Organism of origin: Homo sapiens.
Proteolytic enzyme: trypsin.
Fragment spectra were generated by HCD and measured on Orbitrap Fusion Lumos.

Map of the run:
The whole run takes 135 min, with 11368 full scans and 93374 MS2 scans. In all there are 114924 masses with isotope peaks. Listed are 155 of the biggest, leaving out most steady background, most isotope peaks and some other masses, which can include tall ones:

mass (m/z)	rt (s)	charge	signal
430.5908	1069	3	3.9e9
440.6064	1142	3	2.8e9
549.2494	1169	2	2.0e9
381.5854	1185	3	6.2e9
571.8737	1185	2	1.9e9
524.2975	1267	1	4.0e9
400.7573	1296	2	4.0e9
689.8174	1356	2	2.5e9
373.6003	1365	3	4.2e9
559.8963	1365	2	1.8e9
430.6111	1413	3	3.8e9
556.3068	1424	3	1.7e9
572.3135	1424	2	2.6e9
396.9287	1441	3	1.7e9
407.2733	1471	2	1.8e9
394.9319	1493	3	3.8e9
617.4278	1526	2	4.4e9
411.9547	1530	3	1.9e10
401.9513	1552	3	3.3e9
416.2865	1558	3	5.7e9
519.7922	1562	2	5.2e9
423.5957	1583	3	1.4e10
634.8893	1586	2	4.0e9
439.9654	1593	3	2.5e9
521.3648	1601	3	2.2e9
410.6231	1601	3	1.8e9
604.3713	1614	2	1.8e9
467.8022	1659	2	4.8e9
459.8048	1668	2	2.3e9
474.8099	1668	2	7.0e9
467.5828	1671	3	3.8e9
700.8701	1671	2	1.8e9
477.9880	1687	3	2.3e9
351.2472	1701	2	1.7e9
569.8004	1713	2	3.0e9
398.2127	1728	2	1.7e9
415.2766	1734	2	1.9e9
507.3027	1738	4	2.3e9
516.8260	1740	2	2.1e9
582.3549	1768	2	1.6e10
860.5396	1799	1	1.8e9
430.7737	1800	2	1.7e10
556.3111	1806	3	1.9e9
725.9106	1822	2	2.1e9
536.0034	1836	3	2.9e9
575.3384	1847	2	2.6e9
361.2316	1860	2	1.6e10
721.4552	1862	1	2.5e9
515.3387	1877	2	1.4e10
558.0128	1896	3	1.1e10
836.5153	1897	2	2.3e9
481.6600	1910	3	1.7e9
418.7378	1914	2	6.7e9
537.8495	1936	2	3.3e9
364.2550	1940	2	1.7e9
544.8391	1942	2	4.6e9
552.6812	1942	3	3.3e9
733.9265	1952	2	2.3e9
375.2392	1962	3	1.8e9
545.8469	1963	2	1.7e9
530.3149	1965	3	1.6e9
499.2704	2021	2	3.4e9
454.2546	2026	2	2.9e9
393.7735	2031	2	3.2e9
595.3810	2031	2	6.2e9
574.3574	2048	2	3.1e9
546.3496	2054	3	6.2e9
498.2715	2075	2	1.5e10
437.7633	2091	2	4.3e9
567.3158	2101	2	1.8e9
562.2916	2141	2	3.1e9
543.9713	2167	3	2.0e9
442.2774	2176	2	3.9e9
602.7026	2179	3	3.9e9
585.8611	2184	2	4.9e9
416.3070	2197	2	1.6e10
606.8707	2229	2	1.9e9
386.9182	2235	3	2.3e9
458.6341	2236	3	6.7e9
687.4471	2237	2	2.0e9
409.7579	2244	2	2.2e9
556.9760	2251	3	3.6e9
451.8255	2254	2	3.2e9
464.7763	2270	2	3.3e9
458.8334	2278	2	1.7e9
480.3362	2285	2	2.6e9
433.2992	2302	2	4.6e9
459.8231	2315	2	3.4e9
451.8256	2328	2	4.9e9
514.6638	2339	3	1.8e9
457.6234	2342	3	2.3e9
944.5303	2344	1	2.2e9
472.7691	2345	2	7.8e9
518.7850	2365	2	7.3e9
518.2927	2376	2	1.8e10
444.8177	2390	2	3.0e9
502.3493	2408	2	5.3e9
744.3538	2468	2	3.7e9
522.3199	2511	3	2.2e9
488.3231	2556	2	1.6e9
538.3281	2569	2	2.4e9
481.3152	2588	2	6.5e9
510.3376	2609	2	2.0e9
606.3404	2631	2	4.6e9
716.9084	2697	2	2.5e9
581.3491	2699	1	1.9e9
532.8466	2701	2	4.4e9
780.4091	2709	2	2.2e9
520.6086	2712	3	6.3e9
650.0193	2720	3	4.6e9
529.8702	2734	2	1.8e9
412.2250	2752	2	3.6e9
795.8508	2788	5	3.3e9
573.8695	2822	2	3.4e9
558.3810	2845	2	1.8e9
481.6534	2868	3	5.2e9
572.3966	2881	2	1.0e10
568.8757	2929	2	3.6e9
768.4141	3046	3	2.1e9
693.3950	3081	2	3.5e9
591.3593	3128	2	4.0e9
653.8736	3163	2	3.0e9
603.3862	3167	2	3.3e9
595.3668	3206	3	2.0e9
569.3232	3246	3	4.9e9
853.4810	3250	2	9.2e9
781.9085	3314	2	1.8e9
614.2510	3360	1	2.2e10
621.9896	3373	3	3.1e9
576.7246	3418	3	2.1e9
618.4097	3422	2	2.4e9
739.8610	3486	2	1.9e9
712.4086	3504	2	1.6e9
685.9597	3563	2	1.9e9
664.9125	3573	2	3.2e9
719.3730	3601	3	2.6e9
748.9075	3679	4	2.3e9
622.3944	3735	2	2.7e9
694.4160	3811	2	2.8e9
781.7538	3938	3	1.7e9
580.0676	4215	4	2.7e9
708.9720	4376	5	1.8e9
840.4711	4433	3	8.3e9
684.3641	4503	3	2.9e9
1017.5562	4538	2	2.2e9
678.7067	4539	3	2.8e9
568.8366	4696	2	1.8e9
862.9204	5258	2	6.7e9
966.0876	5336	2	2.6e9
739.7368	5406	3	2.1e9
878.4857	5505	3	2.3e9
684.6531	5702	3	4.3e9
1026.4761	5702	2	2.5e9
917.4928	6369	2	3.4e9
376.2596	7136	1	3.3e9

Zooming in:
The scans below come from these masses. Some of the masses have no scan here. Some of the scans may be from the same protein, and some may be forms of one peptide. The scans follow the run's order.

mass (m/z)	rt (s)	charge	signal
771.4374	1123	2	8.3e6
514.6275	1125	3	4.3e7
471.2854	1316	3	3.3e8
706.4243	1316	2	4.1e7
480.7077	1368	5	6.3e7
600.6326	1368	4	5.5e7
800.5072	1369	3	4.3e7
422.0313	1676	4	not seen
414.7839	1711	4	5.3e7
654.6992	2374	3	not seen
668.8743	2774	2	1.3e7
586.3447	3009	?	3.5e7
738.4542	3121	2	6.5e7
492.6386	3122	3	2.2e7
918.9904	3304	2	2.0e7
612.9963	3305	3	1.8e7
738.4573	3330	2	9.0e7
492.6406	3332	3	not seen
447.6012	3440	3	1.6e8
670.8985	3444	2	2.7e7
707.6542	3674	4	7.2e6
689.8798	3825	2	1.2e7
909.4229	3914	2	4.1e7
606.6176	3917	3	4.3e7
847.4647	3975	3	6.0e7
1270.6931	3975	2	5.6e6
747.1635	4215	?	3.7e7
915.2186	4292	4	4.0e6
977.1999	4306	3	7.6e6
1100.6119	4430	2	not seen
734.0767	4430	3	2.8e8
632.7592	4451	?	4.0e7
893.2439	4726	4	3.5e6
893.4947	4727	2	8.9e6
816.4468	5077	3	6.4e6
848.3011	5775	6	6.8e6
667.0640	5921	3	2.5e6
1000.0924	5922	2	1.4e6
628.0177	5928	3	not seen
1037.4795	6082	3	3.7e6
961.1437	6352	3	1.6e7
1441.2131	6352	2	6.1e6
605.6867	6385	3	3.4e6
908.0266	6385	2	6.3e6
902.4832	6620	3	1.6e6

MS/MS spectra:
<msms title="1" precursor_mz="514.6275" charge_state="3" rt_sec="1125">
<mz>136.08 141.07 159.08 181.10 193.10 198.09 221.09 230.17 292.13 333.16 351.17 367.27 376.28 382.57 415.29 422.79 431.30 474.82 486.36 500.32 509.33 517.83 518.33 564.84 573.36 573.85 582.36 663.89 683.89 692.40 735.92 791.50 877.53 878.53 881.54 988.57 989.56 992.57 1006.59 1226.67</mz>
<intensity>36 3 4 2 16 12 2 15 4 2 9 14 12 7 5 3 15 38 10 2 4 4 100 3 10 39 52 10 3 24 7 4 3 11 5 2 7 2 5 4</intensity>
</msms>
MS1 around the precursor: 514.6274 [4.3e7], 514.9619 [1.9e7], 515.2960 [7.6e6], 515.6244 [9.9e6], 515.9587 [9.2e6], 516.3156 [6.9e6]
Peak assignments:
ion	m/z
immonium Y	136.08
b2-H2O	141.07
b2	159.08
internal GY-CO	193.10
b3-H2O	198.09
internal GY	221.09
whole tag	230.17
internal YQ	292.13
y2²⁺	367.27
y1	376.28
y3-NH3²⁺	422.79
y3²⁺	431.30
y4²⁺	474.82
y5-H2O²⁺	509.33
y5²⁺	518.33
y6-H2O²⁺	573.36
y6-NH3²⁺	573.85
y6²⁺	582.36
y7²⁺	663.89
y8-NH3²⁺	683.89
y8²⁺	692.40
y9²⁺	735.92
ID: ASGYQSSQK[TMT6plex]K[TMT6plex], 0.99
Source protein: Hepatoma-derived growth factor (HDGF, P51858)

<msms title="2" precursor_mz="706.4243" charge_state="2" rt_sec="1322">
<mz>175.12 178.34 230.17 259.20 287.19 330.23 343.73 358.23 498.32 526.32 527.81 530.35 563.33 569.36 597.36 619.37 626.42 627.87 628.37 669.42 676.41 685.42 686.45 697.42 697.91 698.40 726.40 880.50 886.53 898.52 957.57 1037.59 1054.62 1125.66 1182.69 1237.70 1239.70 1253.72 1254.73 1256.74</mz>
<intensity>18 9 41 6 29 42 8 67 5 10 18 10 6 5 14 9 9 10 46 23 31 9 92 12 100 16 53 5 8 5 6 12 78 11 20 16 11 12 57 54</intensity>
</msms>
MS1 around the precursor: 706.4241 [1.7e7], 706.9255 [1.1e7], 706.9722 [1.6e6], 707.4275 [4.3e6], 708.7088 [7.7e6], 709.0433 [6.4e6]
Peak assignments:
ion	m/z
y1	175.12
whole tag	230.17
a1	259.20
b1	287.19
a2	330.23
b2	358.23
a4	498.32
b4	526.32
y8²⁺	527.81
y9²⁺	563.33
a5	569.36
b5	597.36
b9²⁺	619.37
y4-NH3	669.42
y4	686.45
precursor-H2O²⁺	697.42
precursor-NH3²⁺	697.91
a6	698.40
b6	726.40
y6	886.53
y7	957.57
y8-NH3	1037.59
y8	1054.62
y9	1125.66
ID: [TMT6plex]-GAPAAEPGK[TMT6plex]R, 0.99
Source protein: Inhibitor of nuclear factor kappa-B kinase-interacting protein (IKBIP, Q70UQ0)

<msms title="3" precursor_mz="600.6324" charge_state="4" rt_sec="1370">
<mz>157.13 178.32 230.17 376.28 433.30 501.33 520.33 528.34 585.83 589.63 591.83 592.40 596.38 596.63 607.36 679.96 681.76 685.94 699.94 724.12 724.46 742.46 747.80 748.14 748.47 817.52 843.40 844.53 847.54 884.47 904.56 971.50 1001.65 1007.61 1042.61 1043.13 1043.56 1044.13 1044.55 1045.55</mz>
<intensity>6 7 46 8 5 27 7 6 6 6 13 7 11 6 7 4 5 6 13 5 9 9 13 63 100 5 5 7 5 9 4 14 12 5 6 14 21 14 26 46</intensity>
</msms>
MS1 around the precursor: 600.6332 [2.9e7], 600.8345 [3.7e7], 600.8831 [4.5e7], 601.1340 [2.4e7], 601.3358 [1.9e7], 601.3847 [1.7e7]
Peak assignments:
ion	m/z
whole tag	230.17
y1	376.28
y5²⁺	501.33
y8³⁺	528.34
precursor-NH3⁴⁺	596.38
precursor-NH3⁴⁺+i	596.63
y6²⁺	679.96
b6²⁺	699.94
b7²⁺	748.47
b3	817.52
b4	904.56
y5	1001.65
ID: [TMT6plex]-K[TMT6plex]TESHK[TMT6plex]PGK[TMT6plex]NK[TMT6plex], 0.99
Source protein: Histone H2A type 2-B (H2AC21, Q8IUE6)

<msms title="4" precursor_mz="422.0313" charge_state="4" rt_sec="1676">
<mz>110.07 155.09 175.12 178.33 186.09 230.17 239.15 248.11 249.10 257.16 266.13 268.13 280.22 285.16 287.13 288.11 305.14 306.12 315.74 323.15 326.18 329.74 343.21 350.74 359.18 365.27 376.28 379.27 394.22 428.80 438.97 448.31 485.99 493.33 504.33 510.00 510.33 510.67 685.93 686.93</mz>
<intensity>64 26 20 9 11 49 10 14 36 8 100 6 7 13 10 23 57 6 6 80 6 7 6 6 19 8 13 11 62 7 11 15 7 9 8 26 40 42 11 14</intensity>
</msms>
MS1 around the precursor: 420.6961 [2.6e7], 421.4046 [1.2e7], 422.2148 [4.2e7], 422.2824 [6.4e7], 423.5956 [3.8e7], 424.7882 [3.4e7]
Peak assignments:
ion	m/z
y1	175.12
whole tag	230.17
y3-NH3	326.18
b2²⁺	329.74
y3	343.21
y4²⁺	350.74
b3²⁺	379.27
b4²⁺	428.80
b6³⁺	448.31
b5²⁺	493.33
b8³⁺	504.33
ID: [TMT6plex]-K[TMT6plex]AVVEK[TMT6plex]PAR, 0.90
Source protein: Pre-mRNA-splicing factor ATP-dependent RNA helicase DHX16 (DHX16, O60231)

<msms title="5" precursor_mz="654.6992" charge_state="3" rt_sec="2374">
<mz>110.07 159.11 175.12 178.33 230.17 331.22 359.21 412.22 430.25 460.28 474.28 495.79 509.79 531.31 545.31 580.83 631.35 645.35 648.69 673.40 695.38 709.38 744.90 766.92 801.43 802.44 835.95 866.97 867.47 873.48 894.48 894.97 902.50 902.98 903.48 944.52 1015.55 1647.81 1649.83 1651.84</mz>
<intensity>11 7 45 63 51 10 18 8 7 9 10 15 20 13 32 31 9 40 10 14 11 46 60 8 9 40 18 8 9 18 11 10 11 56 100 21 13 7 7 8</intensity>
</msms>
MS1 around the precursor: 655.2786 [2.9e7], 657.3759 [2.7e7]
Peak assignments:
ion	m/z
y1	175.12
whole tag	230.17
a1	331.22
b1	359.21
b2	430.25
b4²⁺	474.28
b5²⁺	509.79
b6²⁺	545.31
b7²⁺	580.83
b8²⁺	645.35
precursor-H2O³⁺	648.69
y6	673.40
b9²⁺	709.38
b10²⁺	744.90
y12²⁺	766.92
b11²⁺	801.43
y7	802.44
b12-H2O²⁺	835.95
y8	873.48
b13²⁺	894.48
y9	944.52
y10	1015.55
ID: [TMT6plex]-EAC[Carbamidomethyl]K[TMT6plex]AAAEQAISVR, 0.99
Source protein: Exosome complex component 10 (EXOSC10, Q01780)

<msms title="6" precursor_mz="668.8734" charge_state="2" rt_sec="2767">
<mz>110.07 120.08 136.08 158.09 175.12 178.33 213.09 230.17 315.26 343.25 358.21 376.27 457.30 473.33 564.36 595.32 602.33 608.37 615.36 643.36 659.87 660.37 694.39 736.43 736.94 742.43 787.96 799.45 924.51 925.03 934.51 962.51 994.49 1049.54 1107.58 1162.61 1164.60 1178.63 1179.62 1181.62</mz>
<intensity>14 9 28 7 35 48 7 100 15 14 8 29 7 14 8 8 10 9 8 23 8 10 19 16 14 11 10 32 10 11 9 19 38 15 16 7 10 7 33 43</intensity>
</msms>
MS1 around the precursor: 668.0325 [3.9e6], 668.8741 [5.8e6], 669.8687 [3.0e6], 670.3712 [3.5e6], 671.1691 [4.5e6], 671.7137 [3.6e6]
Peak assignments:
ion	m/z
immonium Y	136.08
y1-NH3	158.09
y1	175.12
whole tag	230.17
a1	315.26
b1	343.25
y3-NH3	358.21
y5	595.32
a4	615.36
b4	643.36
precursor-H2O²⁺	659.87
precursor-NH3²⁺	660.37
y6	694.39
b5	742.43
b6	799.45
a7	934.51
b7	962.51
y9	994.49
b8	1049.54
ID: [TMT6plex]-LGNEVGYSIR, 0.99
Source protein: Pre-mRNA-splicing factor ATP-dependent RNA helicase DHX16 (DHX16, O60231)

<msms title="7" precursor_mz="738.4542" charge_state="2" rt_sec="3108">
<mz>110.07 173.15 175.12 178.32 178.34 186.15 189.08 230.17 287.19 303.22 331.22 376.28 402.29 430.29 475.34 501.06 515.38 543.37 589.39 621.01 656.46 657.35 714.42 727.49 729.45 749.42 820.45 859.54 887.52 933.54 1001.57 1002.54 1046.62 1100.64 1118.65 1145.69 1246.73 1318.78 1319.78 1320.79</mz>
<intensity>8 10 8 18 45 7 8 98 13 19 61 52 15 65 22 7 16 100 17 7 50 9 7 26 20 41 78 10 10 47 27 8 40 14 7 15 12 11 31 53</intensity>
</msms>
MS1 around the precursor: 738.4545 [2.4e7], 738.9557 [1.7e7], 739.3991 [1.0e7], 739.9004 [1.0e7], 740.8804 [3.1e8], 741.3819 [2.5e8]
Peak assignments:
ion	m/z
whole tag	230.17
a1	303.22
b1	331.22
y1	376.28
a2	402.29
b2	430.29
y2	475.34
a3	515.38
b3	543.37
y3	589.39
b4	656.46
b5	727.49
precursor-H2O²⁺	729.45
y4	749.42
y5	820.45
b6	887.52
y6	933.54
b7	1001.57
y7	1046.62
b8	1100.64
y8	1145.69
ID: [TMT6plex]-TVLIAC[Carbamidomethyl]NVK[TMT6plex], 0.99
Source protein: DNA replication licensing factor MCM3 (MCM3, P25205)

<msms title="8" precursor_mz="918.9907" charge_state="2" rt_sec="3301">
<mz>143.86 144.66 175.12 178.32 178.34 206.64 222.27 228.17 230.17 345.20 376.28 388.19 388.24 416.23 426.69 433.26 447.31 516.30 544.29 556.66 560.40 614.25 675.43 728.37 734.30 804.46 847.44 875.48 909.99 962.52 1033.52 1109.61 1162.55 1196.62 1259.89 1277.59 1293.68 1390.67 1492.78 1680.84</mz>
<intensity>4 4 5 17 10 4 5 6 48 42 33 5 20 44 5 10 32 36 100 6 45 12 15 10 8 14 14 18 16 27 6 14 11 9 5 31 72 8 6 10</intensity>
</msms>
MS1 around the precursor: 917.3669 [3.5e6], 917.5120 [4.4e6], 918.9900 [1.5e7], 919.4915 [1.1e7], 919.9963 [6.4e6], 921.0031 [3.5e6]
Peak assignments:
ion	m/z
whole tag	230.17
b1	345.20
y1	376.28
a2	388.24
b2	416.23
y2	447.31
a3	516.30
b3	544.29
y3	560.40
y4	675.43
b5	728.37
y5	804.46
precursor-H2O²⁺	909.99
b8	1033.52
y8	1109.61
b9	1162.55
b10	1277.59
y10	1293.68
b11	1390.67
y12	1492.78
ID: [TMT6plex]-DAQPSFSAEDIAK[TMT6plex], 0.99
Source protein: DNA replication licensing factor MCM3 (MCM3, P25205)

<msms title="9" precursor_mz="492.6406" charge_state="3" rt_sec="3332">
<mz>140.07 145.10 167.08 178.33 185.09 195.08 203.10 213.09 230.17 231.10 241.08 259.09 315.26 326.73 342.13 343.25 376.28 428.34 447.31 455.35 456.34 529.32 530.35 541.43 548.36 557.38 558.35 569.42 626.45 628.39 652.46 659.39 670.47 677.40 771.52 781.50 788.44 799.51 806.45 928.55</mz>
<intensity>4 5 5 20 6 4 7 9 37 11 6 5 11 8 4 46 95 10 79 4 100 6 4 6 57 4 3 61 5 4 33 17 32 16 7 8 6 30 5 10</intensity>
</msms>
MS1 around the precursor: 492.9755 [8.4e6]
Peak assignments:
ion	m/z
internal TE-CO	203.10
internal TE-H2O	213.09
whole tag	230.17
internal TE	231.10
internal EE-H2O	241.08
internal EE	259.09
a1	315.26
b1	343.25
y1	376.28
a2	428.34
y2	447.31
b2	456.34
y3-H2O	530.35
a3	541.43
y3	548.36
b3	569.42
b4-H2O	652.46
y4-H2O	659.39
b4	670.47
y4	677.40
a5	771.52
b5-H2O	781.50
y5-H2O	788.44
b5	799.51
y5	806.45
b6	928.55
ID: [TMT6plex]-LIITEETAK[TMT6plex], 0.99
Source protein: Phenylalanine--tRNA ligase beta subunit (FARSB, Q9NSD9)

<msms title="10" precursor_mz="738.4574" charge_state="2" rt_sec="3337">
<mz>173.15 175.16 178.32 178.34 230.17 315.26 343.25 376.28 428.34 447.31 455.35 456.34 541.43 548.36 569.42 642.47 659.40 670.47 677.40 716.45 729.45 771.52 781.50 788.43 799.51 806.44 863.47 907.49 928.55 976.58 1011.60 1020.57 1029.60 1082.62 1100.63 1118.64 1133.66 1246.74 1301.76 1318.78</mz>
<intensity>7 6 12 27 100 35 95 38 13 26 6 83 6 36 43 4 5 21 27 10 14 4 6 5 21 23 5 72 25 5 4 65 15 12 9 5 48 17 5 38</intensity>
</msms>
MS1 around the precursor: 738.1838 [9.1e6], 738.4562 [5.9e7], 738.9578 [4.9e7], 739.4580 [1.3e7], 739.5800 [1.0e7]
The same neutral mass as scan 9, in a different charge state and at about the same time. Recurring here: scan 9's b4, b5, b6, y1, y2, y3, y4 and y5.
Peak assignments:
ion	m/z
whole tag	230.17
a1	315.26
b1	343.25
y1	376.28
a2	428.34
y2	447.31
b2	456.34
a3	541.43
y3	548.36
b3	569.42
y4-H2O	659.40
b4	670.47
y4	677.40
precursor-H2O²⁺	729.45
a5	771.52
b5-H2O	781.50
y5-H2O	788.43
b5	799.51
y5	806.44
y6	907.49
b6	928.55
b7-H2O	1011.60
y7	1020.57
b7	1029.60
b8-H2O	1082.62
b8	1100.63
y8	1133.66
ID: [TMT6plex]-LIITEETAK[TMT6plex], 0.99
Source protein: Phenylalanine--tRNA ligase beta subunit (FARSB, Q9NSD9)

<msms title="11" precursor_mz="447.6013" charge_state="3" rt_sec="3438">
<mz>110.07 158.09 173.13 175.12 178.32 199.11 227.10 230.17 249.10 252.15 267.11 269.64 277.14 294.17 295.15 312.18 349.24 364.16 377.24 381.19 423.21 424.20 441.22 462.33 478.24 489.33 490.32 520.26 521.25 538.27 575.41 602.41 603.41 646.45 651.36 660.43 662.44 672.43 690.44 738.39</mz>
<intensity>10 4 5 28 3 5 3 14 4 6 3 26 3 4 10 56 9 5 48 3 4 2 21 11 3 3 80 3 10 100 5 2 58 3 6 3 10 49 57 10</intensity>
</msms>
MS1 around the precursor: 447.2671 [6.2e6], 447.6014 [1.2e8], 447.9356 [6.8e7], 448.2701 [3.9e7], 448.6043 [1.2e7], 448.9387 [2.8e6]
Peak assignments:
ion	m/z
immonium H	110.07
y1-NH3	158.09
y1	175.12
internal PE-CO	199.11
internal PE	227.10
whole tag	230.17
internal EH-H2O	249.10
internal EH	267.11
y4²⁺	269.64
y2-H2O	294.17
y2-NH3	295.15
y2	312.18
a1	349.24
internal PEH	364.16
b1	377.24
y3-H2O	423.21
y3-NH3	424.20
y3	441.22
a2	462.33
b2	490.32
y4-H2O	520.26
y4-NH3	521.25
y4	538.27
a3	575.41
b3	603.41
y5	651.36
a4	662.44
b4-H2O	672.43
b4	690.44
y6	738.39
ID: [TMT6plex]-FLLSLPEHR, 0.99
Source protein: 26S proteasome non-ATPase regulatory subunit 6 (PSMD6, Q15008)

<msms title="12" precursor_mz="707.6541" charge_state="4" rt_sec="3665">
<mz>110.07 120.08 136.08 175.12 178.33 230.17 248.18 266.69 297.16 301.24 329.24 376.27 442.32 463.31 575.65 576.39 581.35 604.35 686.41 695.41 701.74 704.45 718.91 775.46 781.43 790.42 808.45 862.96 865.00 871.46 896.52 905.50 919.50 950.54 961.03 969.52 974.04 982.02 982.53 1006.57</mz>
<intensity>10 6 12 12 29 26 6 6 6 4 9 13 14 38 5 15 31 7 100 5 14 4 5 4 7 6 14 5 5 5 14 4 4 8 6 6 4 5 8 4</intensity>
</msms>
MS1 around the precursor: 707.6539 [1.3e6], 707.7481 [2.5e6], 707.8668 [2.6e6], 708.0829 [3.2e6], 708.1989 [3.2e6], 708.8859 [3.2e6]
Peak assignments:
ion	m/z
immonium H	110.07
immonium Y	136.08
whole tag	230.17
internal PAQ	297.16
y1	376.27
y2	463.31
y3	576.39
y4	704.45
b12-NH3²⁺	781.43
b13-NH3²⁺	862.96
b13²⁺	871.46
b14-NH3²⁺	919.50
b15-H2O²⁺	969.52
ID: QLEVVHTLDGK[TMT6plex]EYITPAQISK[TMT6plex], 0.90
Source protein: E3 UFM1-protein ligase 1 (UFL1, O94874)

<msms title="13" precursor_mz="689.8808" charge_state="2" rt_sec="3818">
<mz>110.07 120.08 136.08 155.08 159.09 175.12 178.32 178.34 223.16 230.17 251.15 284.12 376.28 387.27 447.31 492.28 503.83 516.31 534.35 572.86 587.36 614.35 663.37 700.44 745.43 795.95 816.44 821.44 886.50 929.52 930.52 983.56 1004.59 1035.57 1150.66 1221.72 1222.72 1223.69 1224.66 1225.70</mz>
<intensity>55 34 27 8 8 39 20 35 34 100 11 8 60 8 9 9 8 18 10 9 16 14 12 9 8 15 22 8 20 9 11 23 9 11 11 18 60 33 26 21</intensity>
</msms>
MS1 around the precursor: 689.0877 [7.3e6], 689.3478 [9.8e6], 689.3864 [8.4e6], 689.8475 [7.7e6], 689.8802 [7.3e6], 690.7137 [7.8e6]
Peak assignments:
ion	m/z
immonium F	120.08
y1	175.12
whole tag	230.17
b5	816.44
b6	929.52
ID: [TMT6plex]-LSEQELQFR, 0.40

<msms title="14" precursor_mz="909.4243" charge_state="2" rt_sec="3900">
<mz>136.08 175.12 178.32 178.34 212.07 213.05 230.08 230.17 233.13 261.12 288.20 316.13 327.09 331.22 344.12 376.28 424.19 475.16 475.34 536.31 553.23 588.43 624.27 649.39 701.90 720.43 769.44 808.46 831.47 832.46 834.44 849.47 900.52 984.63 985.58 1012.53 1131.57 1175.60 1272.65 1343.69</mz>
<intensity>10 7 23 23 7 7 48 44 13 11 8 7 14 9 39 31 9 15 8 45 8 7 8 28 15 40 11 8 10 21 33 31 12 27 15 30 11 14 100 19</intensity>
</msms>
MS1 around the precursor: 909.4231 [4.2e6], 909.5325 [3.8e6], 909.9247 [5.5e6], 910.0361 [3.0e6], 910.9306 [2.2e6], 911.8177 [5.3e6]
Peak assignments:
ion	m/z
immonium Y	136.08
b2-H2O	212.07
b2-NH3	213.05
b2	230.08
whole tag	230.17
internal PY-CO	233.13
internal PY	261.12
a3	316.13
b3-NH3	327.09
b3	344.12
y1	376.28
internal PYY	424.19
b4	475.16
y2	536.31
internal PYYE	553.23
internal PYYEA	624.27
y3	649.39
y4	720.43
y5	849.47
y6	1012.53
y7	1175.60
y8	1272.65
y9	1343.69
ID: DNNMAPYYEALC[Carbamidomethyl]K[TMT6plex], 0.99
Source protein: 26S proteasome non-ATPase regulatory subunit 6 (PSMD6, Q15008)

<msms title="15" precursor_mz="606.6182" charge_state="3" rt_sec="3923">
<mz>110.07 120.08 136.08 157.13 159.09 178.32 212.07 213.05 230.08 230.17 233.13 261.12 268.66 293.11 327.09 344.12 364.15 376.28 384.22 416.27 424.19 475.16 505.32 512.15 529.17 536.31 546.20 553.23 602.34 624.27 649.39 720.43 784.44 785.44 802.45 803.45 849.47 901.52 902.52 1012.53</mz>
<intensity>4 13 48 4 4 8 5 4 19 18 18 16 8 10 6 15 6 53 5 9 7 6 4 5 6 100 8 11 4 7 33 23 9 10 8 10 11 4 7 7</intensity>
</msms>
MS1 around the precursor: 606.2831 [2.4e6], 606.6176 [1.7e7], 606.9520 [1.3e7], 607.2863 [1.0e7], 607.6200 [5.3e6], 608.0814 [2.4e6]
The same neutral mass as scan 14, in a different charge state and at about the same time. Recurring here: that scan's b3, b4, y1, y2, y3, y4, y5 and y6.
Peak assignments:
ion	m/z
immonium Y	136.08
b2-H2O	212.07
b2-NH3	213.05
b2	230.08
whole tag	230.17
internal PY-CO	233.13
internal PY	261.12
y2²⁺	268.66
internal YE	293.11
b3-NH3	327.09
b3	344.12
internal YEA	364.15
y1	376.28
internal PYY	424.19
b4	475.16
b5-NH3	529.17
y2	536.31
b5	546.20
internal PYYE	553.23
internal PYYEA	624.27
y3	649.39
y4	720.43
y5	849.47
y6	1012.53
ID: DNNMAPYYEALC[Carbamidomethyl]K[TMT6plex], 0.99
Source protein: 26S proteasome non-ATPase regulatory subunit 6 (PSMD6, Q15008)

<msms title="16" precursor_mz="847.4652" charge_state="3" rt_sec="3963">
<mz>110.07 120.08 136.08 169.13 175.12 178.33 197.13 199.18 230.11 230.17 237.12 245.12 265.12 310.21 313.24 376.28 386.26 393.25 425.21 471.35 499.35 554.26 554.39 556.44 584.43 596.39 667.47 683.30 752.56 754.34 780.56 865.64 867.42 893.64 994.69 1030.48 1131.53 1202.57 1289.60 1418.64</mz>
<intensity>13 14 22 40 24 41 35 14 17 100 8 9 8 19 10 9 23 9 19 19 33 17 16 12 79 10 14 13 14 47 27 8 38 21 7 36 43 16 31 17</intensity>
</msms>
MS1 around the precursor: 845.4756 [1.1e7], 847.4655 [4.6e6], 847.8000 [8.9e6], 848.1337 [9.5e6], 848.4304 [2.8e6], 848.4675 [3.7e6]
Peak assignments:
ion	m/z
immonium Y	136.08
internal PV-CO	169.13
y1	175.12
internal PV	197.13
a2	199.18
internal TQ	230.11
whole tag	230.17
internal TY-CO	237.12
y2-NH3	245.12
internal TY	265.12
internal PVL	310.21
y3	425.21
internal IK[TMT6plex]	471.35
y4	554.26
internal K[TMT6plex]PV	554.39
a3	556.44
b3	584.43
internal IK[TMT6plex]PV	667.47
y5	683.30
a5	752.56
y6	754.34
b5	780.56
a6	865.64
y7	867.42
b6	893.64
b7	994.69
y8	1030.48
y9	1131.53
y10	1202.57
y11	1289.60
y12	1418.64
ID: IIK[TMT6plex]PVLTQESATYIAEEYSR, 0.98
Source protein: DNA replication licensing factor MCM3 (MCM3, P25205)

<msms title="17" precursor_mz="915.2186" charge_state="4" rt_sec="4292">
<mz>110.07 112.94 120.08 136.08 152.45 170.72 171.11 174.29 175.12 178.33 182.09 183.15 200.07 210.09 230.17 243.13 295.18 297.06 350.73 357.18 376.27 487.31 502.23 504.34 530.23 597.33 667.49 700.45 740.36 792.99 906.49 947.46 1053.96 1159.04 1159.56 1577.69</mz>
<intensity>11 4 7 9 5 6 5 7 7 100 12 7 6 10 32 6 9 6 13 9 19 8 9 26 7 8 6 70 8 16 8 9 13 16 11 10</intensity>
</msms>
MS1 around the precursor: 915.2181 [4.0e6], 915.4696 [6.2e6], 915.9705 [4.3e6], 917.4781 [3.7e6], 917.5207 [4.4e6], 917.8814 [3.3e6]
Peak assignments:
ion	m/z
immonium H	110.07
immonium F	120.08
immonium Y	136.08
whole tag	230.17
b2	243.13
y4²⁺	350.73
b3	357.18
y1	376.27
y2-NH3	487.31
y2	504.34
y4	700.45
b19²⁺	1053.96
b21²⁺	1159.04
b14	1577.69
ID: LENVLFGPHDC[Carbamidomethyl]SHAPPDGYPIIPTSGSVPVQK[TMT6plex], 0.90
Source protein: Exosome complex component 10 (EXOSC10, Q01780)

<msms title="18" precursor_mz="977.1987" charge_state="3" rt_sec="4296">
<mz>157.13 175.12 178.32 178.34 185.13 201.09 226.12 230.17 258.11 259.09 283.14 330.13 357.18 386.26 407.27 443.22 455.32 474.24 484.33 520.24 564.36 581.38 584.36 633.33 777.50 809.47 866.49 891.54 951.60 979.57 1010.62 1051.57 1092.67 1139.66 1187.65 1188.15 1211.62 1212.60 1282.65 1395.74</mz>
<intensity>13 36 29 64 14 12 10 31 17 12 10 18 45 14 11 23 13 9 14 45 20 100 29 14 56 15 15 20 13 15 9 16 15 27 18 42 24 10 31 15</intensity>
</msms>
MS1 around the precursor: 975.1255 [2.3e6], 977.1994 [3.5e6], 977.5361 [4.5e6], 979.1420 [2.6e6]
Peak assignments:
ion	m/z
a2	157.13
y1	175.12
b2	185.13
internal AE	201.09
internal PQ	226.12
whole tag	230.17
internal EE	259.09
internal PQG	283.14
internal AEE	330.13
internal VPPL	407.27
b4	443.22
internal PK[TMT6plex]	455.32
y4	484.33
y5-NH3	564.36
y5	581.38
internal PK[TMT6plex]E	584.36
y7	777.50
internal PK[TMT6plex]EPQ	809.47
y8	891.54
b7	1010.62
y9	1051.57
b8	1139.66
y19²⁺	1187.65
y19²⁺+i	1188.15
y10	1211.62
y11	1282.65
y12	1395.74
ID: IAEELPK[TMT6plex]EPQGIIAC[Carbamidomethyl]C[Carbamidomethyl]NPVPPLVR, 0.99
Source protein: Exosome complex component 10 (EXOSC10, Q01780)

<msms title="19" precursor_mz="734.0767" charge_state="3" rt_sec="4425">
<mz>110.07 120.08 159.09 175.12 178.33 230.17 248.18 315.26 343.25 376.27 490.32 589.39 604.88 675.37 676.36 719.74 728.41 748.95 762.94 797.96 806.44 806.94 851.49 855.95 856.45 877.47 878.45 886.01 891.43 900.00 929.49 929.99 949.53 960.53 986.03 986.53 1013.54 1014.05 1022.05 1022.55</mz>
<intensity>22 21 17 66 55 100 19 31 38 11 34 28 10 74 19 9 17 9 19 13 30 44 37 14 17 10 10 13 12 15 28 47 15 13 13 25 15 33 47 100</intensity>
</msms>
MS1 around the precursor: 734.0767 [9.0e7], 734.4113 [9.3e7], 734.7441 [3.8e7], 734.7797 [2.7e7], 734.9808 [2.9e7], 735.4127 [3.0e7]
Peak assignments:
ion	m/z
immonium F	120.08
immonium W	159.09
y1	175.12
whole tag	230.17
a1	315.26
b1	343.25
b2	490.32
b3	589.39
b6²⁺	604.88
y9²⁺	675.37
b9²⁺	762.94
b5	851.49
y12²⁺	855.95
y12²⁺+i	856.45
y7	891.43
y13²⁺	929.49
y13²⁺+i	929.99
ID: [TMT6plex]-LFVFDK[TMT6plex]TSQSWVER, 0.99
Source protein: Ran-binding protein 3 (RANBP3, Q9H6Z4)

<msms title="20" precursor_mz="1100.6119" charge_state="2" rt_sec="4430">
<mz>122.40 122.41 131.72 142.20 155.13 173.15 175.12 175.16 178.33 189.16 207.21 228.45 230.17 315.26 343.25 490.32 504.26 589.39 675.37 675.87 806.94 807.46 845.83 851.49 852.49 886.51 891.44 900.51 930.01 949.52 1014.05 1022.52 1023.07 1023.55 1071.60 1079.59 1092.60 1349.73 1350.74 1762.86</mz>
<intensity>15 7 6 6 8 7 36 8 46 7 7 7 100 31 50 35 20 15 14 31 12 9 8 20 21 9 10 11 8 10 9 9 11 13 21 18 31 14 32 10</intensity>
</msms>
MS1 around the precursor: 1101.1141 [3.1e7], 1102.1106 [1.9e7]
Same neutral mass as scan 19, at another charge and at about the same time. The peaks in common include scan 19's b1, b2, b3, b5, y1 and y9²⁺.
Peak assignments:
ion	m/z
y1	175.12
whole tag	230.17
a1	315.26
b1	343.25
b2	490.32
b3	589.39
y9²⁺	675.37
b5	851.49
b5+i	852.49
y9	1349.73
ID: [TMT6plex]-LFVFDK[TMT6plex]TSQSWVER, 0.90
Source protein: Ran-binding protein 3 (RANBP3, Q9H6Z4)

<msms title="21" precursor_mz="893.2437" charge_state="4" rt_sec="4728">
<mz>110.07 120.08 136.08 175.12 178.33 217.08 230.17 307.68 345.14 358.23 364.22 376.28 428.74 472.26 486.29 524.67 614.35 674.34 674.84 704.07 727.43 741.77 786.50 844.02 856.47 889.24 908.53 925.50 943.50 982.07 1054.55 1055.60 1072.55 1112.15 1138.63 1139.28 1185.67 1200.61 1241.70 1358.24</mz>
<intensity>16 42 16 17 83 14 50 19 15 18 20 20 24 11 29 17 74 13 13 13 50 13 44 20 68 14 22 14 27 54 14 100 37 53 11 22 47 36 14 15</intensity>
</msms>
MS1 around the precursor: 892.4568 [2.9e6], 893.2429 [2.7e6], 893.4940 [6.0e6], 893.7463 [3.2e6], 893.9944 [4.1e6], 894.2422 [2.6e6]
Peak assignments:
ion	m/z
immonium F	120.08
y1	175.12
internal ES	217.08
whole tag	230.17
internal SEQ	345.14
b1	358.23
b2	486.29
y9³⁺	524.67
b3	614.35
y13³⁺	704.07
b4	727.43
y14³⁺	741.77
y9²⁺	786.50
y10²⁺	844.02
b5	856.47
y11²⁺	908.53
b6-H2O	925.50
b6	943.50
y12²⁺	982.07
y13²⁺	1055.60
b7	1072.55
y14²⁺	1112.15
y15²⁺	1185.67
b8	1200.61
ID: [TMT6plex]-QQQLESEQFLFFEDQLK[TMT6plex]K[TMT6plex]QELAR, 0.99
Source protein: AMSH-like protease (STAMBPL1, Q96FJ0)

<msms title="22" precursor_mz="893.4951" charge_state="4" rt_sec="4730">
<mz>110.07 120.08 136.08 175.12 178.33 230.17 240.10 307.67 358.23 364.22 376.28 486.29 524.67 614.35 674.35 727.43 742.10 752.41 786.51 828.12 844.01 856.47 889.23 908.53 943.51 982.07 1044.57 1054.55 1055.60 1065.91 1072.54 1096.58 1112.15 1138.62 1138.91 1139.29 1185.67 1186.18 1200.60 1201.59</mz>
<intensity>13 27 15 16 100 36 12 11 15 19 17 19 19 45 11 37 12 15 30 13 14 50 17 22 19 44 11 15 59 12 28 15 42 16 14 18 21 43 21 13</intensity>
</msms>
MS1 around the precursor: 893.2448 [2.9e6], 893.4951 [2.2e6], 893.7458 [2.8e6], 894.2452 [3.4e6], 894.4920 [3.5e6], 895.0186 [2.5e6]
Peak assignments:
ion	m/z
immonium F	120.08
y1	175.12
whole tag	230.17
b1	358.23
b2	486.29
y9³⁺	524.67
b3	614.35
b4	727.43
y9²⁺	786.51
y10²⁺	844.01
b5	856.47
y11²⁺	908.53
b6	943.51
y12²⁺	982.07
y13²⁺	1055.60
b7	1072.54
y14²⁺	1112.15
y15²⁺	1185.67
y15²⁺+i	1186.18
b8	1200.60
ID: [TMT6plex]-QQQLESEQFLFFEDQLK[TMT6plex]K[TMT6plex]QELAR selected as M+1, 0.99
Source protein: AMSH-like protease (STAMBPL1, Q96FJ0)

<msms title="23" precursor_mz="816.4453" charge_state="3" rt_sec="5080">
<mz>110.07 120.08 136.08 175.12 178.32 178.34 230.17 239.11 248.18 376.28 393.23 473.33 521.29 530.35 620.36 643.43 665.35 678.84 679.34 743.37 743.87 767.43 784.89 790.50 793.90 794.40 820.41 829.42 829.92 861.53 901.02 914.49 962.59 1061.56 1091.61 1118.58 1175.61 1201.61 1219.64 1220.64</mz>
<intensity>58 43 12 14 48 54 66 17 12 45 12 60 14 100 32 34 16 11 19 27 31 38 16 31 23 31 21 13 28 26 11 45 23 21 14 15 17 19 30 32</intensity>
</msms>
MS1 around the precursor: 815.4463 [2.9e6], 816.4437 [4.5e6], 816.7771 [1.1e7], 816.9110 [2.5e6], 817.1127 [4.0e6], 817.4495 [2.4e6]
Peak assignments:
ion	m/z
immonium H	110.07
immonium F	120.08
immonium Y	136.08
whole tag	230.17
internal TH	239.11
y1	376.28
b1	393.23
y2	473.33
b2	521.29
y3	530.35
b3	620.36
y4	643.43
b9²⁺	678.84
b10²⁺	743.37
b10²⁺+i	743.87
b4	767.43
b11-H2O²⁺	784.89
y5	790.50
b11²⁺	793.90
b11²⁺+i	794.40
b12-H2O²⁺	820.41
b12²⁺	829.42
y6	861.53
b5	914.49
y7	962.59
b6	1061.56
y8	1091.61
b7	1118.58
b8-H2O	1201.61
b8	1219.64
b8+i	1220.64
ID: [TMT6plex]-YQVFFFGTHETAFLGPK[TMT6plex], 0.99
Source protein: Hepatoma-derived growth factor (HDGF, P51858)

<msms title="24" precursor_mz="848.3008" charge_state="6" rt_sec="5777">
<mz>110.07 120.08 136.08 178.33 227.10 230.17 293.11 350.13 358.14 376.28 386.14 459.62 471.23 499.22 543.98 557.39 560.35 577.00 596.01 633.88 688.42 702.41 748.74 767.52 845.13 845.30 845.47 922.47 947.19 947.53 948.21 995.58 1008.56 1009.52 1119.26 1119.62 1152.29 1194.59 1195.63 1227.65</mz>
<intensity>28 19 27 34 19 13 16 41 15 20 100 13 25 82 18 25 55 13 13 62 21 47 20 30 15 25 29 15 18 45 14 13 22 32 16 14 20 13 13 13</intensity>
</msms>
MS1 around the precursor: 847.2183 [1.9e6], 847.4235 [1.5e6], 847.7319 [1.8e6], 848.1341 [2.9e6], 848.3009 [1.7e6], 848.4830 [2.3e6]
Peak assignments: no assignments
ID: unassigned

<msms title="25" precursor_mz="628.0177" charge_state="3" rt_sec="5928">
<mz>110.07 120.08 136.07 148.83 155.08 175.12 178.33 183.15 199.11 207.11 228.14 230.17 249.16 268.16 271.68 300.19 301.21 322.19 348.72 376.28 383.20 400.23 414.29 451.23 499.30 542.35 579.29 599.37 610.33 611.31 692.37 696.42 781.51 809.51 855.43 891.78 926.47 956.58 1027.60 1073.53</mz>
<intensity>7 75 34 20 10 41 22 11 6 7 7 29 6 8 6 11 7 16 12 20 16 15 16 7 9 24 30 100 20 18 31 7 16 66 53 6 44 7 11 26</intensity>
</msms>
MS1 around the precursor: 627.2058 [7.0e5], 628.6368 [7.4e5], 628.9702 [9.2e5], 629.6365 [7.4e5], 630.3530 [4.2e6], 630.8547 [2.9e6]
Peak assignments:
ion	m/z
immonium F	120.08
immonium Y	136.07
internal GP	155.08
y1	175.12
whole tag	230.17
internal GPL	268.16
b1	301.21
y2	322.19
b2	414.29
y3	451.23
b3	542.35
y4	579.29
b4	599.37
y5	692.37
b5	696.42
a6	781.51
b6	809.51
y6	855.43
y7	926.47
b7	956.58
b8	1027.60
y8	1073.53
ID: [TMT6plex]-ALQGPLFAYIQEFR, 0.99
Source protein: Arrestin domain-containing protein 3 (ARRDC3, Q96B67)

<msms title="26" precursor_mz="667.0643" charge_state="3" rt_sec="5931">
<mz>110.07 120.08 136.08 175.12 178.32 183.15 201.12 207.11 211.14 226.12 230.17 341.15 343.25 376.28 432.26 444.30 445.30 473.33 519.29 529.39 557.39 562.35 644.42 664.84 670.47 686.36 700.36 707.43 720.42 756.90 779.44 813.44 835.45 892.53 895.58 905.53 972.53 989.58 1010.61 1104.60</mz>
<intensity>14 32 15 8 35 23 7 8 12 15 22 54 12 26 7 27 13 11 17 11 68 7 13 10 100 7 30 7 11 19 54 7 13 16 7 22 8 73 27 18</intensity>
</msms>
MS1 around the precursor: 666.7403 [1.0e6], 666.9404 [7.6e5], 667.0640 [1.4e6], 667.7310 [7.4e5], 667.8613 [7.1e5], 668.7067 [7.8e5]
Peak assignments:
ion	m/z
immonium F	120.08
y1	175.12
internal IP-CO	183.15
internal SL	201.12
internal IP	211.14
internal PQ	226.12
whole tag	230.17
internal PQD	341.15
b1	343.25
y4	432.26
b2	444.30
y5	519.29
a3	529.39
b3	557.39
b4	670.47
y7	779.44
y8	892.53
b6	895.58
y9	989.58
b7	1010.61
y10	1104.60
ID: [TMT6plex]-LTIIPQDPILFSGSLR, 0.99
Source protein: ATP-binding cassette sub-family C member 2 (ABCC2, Q92887)

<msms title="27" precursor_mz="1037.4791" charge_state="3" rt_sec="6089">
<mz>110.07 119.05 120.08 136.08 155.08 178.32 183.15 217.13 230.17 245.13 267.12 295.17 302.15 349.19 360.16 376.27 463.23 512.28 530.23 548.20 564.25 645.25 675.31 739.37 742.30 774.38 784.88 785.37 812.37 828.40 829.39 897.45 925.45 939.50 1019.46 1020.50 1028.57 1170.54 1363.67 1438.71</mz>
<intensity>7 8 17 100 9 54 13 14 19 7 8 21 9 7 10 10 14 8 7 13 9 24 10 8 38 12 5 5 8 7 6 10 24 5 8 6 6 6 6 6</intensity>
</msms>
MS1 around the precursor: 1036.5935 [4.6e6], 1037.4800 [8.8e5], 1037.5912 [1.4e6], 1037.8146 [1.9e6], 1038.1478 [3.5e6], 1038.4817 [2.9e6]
Peak assignments:
ion	m/z
immonium H	110.07
immonium F	120.08
immonium Y	136.08
y2	295.17
internal PFG	302.15
internal PPGP	349.19
b3	360.16
internal PDHL	463.23
internal PPGYD	530.23
internal PGYDD	548.20
b5	564.25
internal PPGYDD	645.25
b7	774.38
ID: FDPFGPIGTSPPGPNPDHLPPPGYDDMYL, 0.60
Source protein: Proteasome inhibitor PI31 subunit (PSMF1, Q92530), if the peptide is right

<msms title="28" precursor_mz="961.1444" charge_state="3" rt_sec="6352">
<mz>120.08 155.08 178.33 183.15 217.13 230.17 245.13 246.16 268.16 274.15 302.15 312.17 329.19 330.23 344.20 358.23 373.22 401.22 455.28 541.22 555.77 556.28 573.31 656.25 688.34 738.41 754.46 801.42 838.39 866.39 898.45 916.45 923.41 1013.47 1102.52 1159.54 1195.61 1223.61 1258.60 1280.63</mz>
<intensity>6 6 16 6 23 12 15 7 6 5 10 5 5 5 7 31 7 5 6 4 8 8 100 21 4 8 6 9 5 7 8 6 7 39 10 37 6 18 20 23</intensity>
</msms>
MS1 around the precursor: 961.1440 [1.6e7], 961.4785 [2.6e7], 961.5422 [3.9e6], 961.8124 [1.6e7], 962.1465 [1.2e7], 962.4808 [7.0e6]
Peak assignments:
ion	m/z
immonium F	120.08
internal GP	155.08
internal PF-CO	217.13
whole tag	230.17
internal PF	245.13
internal PLG	268.16
internal GPF	302.15
y3-NH3	312.17
y3	329.19
a1	330.23
internal PFV	344.20
b1	358.23
y7²⁺	401.22
b2	455.28
internal PPWC[Carbamidomethyl]	541.22
y5-NH3	556.28
y5	573.31
internal PPWC[Carbamidomethyl]D	656.25
y6	688.34
b4	738.41
y7	801.42
b5	898.45
y8	916.45
b6	1013.47
y10	1102.52
y11	1159.54
a8	1195.61
b8	1223.61
y12	1258.60
b9	1280.63
ID: [TMT6plex]-QPPWC[Carbamidomethyl]DPLGPFVVGGEDLDPFGPR, 0.99
Source protein: Proteasome inhibitor PI31 subunit (PSMF1, Q92530)

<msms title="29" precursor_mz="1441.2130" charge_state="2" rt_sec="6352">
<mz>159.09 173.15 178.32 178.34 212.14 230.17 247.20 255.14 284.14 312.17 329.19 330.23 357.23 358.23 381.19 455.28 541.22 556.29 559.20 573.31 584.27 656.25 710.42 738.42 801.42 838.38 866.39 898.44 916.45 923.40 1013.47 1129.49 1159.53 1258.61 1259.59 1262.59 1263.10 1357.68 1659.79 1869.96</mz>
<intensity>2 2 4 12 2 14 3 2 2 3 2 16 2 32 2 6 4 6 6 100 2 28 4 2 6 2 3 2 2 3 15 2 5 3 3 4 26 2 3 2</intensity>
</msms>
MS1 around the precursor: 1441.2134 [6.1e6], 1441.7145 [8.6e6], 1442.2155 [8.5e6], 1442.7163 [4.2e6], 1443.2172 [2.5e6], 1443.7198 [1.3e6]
The same neutral mass as scan 28, in a different charge state and at about the same time. Recurring here: scan 28's b5, b6, y3, y5, y7, y8, y11 and y12.
Peak assignments:
ion	m/z
immonium W	159.09
whole tag	230.17
y2-NH3	255.14
internal PW	284.14
y3-NH3	312.17
y3	329.19
a1	330.23
b1	358.23
internal PPW	381.19
b2	455.28
internal PPWC[Carbamidomethyl]	541.22
y5-NH3	556.29
internal PWC[Carbamidomethyl]D	559.20
y5	573.31
internal PPWC[Carbamidomethyl]D	656.25
a4	710.42
b4	738.42
y7	801.42
b5	898.44
y8	916.45
b6	1013.47
y11	1159.53
y12	1258.61
y23²⁺	1262.59
y13	1357.68
ID: [TMT6plex]-QPPWC[Carbamidomethyl]DPLGPFVVGGEDLDPFGPR, 0.99
Source protein: Proteasome inhibitor PI31 subunit (PSMF1, Q92530)

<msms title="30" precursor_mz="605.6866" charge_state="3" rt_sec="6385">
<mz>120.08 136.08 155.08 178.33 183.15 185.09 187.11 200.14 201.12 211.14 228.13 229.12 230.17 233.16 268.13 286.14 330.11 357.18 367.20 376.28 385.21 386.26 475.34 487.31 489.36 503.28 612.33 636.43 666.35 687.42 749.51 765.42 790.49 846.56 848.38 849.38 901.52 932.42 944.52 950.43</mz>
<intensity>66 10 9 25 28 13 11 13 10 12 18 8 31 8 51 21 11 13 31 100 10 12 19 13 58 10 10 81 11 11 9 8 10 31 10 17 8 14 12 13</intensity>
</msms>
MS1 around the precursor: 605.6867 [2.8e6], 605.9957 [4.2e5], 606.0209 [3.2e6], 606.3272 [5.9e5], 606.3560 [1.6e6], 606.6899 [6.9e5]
Peak assignments:
ion	m/z
immonium F	120.08
internal PI-CO	183.15
b2	185.09
internal NL-CO	200.14
internal TV	201.12
internal PI	211.14
internal NL	228.13
internal LD	229.12
whole tag	230.17
b3-H2O	268.13
b3	286.14
internal NLE	357.18
b4-H2O	367.20
y1	376.28
b4	385.21
y2	489.36
b6	612.33
y3	636.43
y4	749.51
y5	846.56
ID: [Acetyl]-AATVNLELDPIFLK[TMT6plex], 0.99
Source protein: Integrator complex subunit 12 (INTS12, Q96CB8)

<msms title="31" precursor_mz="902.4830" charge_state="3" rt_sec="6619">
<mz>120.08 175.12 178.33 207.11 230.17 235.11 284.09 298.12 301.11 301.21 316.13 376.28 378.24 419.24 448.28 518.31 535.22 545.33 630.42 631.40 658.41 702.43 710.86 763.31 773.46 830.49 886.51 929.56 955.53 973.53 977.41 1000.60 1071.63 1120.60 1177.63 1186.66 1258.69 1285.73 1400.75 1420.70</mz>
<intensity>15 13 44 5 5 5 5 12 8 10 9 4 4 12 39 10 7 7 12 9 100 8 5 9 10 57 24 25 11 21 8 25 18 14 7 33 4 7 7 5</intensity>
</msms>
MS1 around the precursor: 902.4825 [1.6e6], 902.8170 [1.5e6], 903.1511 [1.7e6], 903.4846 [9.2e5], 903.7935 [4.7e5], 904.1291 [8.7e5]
Peak assignments:
ion	m/z
immonium F	120.08
y1	175.12
internal SF-CO	207.11
whole tag	230.17
internal SF	235.11
internal PMS-H2O	298.12
internal GQD	301.11
b1	301.21
internal PMS	316.13
y3	419.24
b2	448.28
y4	518.31
b3	545.33
a4	630.42
y5	631.40
b4	658.41
y6	702.43
y7	773.46
y8	830.49
b6	886.51
y9	929.56
b7-H2O	955.53
b7	973.53
y10	1000.60
y11	1071.63
b8	1120.60
b9	1177.63
y12	1186.66
y13	1285.73
y14	1400.75
b11	1420.70
ID: [TMT6plex]-AFPLPMSFGQDVDAAVGAALVMLR, 0.99
Source protein: Sedoheptulokinase (SHPK, Q9UHJ6)

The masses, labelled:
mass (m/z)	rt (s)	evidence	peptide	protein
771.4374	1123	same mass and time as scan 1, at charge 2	ASGYQSSQK[TMT6plex]K[TMT6plex]	HDGF
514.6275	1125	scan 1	ASGYQSSQK[TMT6plex]K[TMT6plex]	HDGF
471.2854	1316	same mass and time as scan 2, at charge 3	[TMT6plex]-GAPAAEPGK[TMT6plex]R	IKBIP
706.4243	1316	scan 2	[TMT6plex]-GAPAAEPGK[TMT6plex]R	IKBIP
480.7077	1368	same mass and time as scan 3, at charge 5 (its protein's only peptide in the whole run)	[TMT6plex]-K[TMT6plex]TESHK[TMT6plex]PGK[TMT6plex]NK[TMT6plex]	H2AC21 (rests on one peptide)
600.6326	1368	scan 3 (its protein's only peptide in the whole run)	[TMT6plex]-K[TMT6plex]TESHK[TMT6plex]PGK[TMT6plex]NK[TMT6plex]	H2AC21 (rests on one peptide)
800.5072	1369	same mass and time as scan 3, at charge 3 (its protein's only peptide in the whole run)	[TMT6plex]-K[TMT6plex]TESHK[TMT6plex]PGK[TMT6plex]NK[TMT6plex]	H2AC21 (rests on one peptide)
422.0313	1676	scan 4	[TMT6plex]-K[TMT6plex]AVVEK[TMT6plex]PAR	DHX16
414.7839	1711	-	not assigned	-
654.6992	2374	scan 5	[TMT6plex]-EAC[Carbamidomethyl]K[TMT6plex]AAAEQAISVR	EXOSC10
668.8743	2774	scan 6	[TMT6plex]-LGNEVGYSIR	DHX16
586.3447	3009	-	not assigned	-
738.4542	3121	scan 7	[TMT6plex]-TVLIAC[Carbamidomethyl]NVK[TMT6plex]	MCM3
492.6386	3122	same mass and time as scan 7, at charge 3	[TMT6plex]-TVLIAC[Carbamidomethyl]NVK[TMT6plex]	MCM3
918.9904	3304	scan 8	[TMT6plex]-DAQPSFSAEDIAK[TMT6plex]	MCM3
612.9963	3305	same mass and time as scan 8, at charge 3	[TMT6plex]-DAQPSFSAEDIAK[TMT6plex]	MCM3
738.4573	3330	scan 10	[TMT6plex]-LIITEETAK[TMT6plex]	FARSB
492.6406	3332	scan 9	[TMT6plex]-LIITEETAK[TMT6plex]	FARSB
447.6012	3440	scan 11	[TMT6plex]-FLLSLPEHR	PSMD6
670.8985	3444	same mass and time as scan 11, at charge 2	[TMT6plex]-FLLSLPEHR	PSMD6
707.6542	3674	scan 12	QLEVVHTLDGK[TMT6plex]EYITPAQISK[TMT6plex]	UFL1
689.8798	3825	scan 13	[TMT6plex]-LSEQELQFR (only a guess)	-
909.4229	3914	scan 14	DNNMAPYYEALC[Carbamidomethyl]K[TMT6plex]	PSMD6
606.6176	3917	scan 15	DNNMAPYYEALC[Carbamidomethyl]K[TMT6plex]	PSMD6
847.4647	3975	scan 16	IIK[TMT6plex]PVLTQESATYIAEEYSR	MCM3
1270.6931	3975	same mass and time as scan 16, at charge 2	IIK[TMT6plex]PVLTQESATYIAEEYSR	MCM3
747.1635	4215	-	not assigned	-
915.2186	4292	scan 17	LENVLFGPHDC[Carbamidomethyl]SHAPPDGYPIIPTSGSVPVQK[TMT6plex]	EXOSC10
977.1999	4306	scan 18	IAEELPK[TMT6plex]EPQGIIAC[Carbamidomethyl]C[Carbamidomethyl]NPVPPLVR	EXOSC10
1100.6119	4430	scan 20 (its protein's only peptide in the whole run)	[TMT6plex]-LFVFDK[TMT6plex]TSQSWVER	RANBP3 (rests on one peptide)
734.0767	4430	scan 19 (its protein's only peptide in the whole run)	[TMT6plex]-LFVFDK[TMT6plex]TSQSWVER	RANBP3 (rests on one peptide)
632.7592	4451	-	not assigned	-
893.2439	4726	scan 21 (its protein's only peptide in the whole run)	[TMT6plex]-QQQLESEQFLFFEDQLK[TMT6plex]K[TMT6plex]QELAR	STAMBPL1 (rests on one peptide)
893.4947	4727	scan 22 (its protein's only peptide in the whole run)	[TMT6plex]-QQQLESEQFLFFEDQLK[TMT6plex]K[TMT6plex]QELAR selected as M+1	STAMBPL1 (rests on one peptide)
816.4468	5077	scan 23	[TMT6plex]-YQVFFFGTHETAFLGPK[TMT6plex]	HDGF
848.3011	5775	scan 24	not assigned	-
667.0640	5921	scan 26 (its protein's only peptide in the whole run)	[TMT6plex]-LTIIPQDPILFSGSLR	ABCC2 (rests on one peptide)
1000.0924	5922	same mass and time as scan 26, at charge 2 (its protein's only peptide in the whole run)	[TMT6plex]-LTIIPQDPILFSGSLR	ABCC2 (rests on one peptide)
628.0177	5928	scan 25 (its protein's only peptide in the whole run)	[TMT6plex]-ALQGPLFAYIQEFR	ARRDC3 (rests on one peptide)
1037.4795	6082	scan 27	FDPFGPIGTSPPGPNPDHLPPPGYDDMYL (uncertain)	PSMF1, if the peptide is right
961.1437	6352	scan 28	[TMT6plex]-QPPWC[Carbamidomethyl]DPLGPFVVGGEDLDPFGPR	PSMF1
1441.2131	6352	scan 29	[TMT6plex]-QPPWC[Carbamidomethyl]DPLGPFVVGGEDLDPFGPR	PSMF1
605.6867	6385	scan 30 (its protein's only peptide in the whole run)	[Acetyl]-AATVNLELDPIFLK[TMT6plex]	INTS12 (rests on one peptide)
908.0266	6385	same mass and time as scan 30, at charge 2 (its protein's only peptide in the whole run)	[Acetyl]-AATVNLELDPIFLK[TMT6plex]	INTS12 (rests on one peptide)
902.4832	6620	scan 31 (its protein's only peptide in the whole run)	[TMT6plex]-AFPLPMSFGQDVDAAVGAALVMLR	SHPK (rests on one peptide)

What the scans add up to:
- Scans 1 and 23: 2 peptides of Hepatoma-derived growth factor (HDGF, P51858). These scans cover residues 45-61 and 97-106 of its 240 residues.
- Scans 4 and 6: 2 peptides of Pre-mRNA-splicing factor ATP-dependent RNA helicase DHX16 (DHX16, O60231). These scans cover residues 73-81 and 473-482 of its 1041 residues.
- Scans 5, 17 and 18: 3 peptides of Exosome complex component 10 (EXOSC10, Q01780). These scans cover residues 540-563, 602-633 and 755-768 of its 885 residues.
- Scans 7, 8 and 16: 3 peptides of DNA replication licensing factor MCM3 (MCM3, P25205). These scans cover residues 258-266, 271-283 and 577-596 of its 808 residues.
- Scans 11, 14 and 15: 2 peptides of 26S proteasome non-ATPase regulatory subunit 6 (PSMD6, Q15008). These scans cover residues 24-32 and 47-59 of its 389 residues.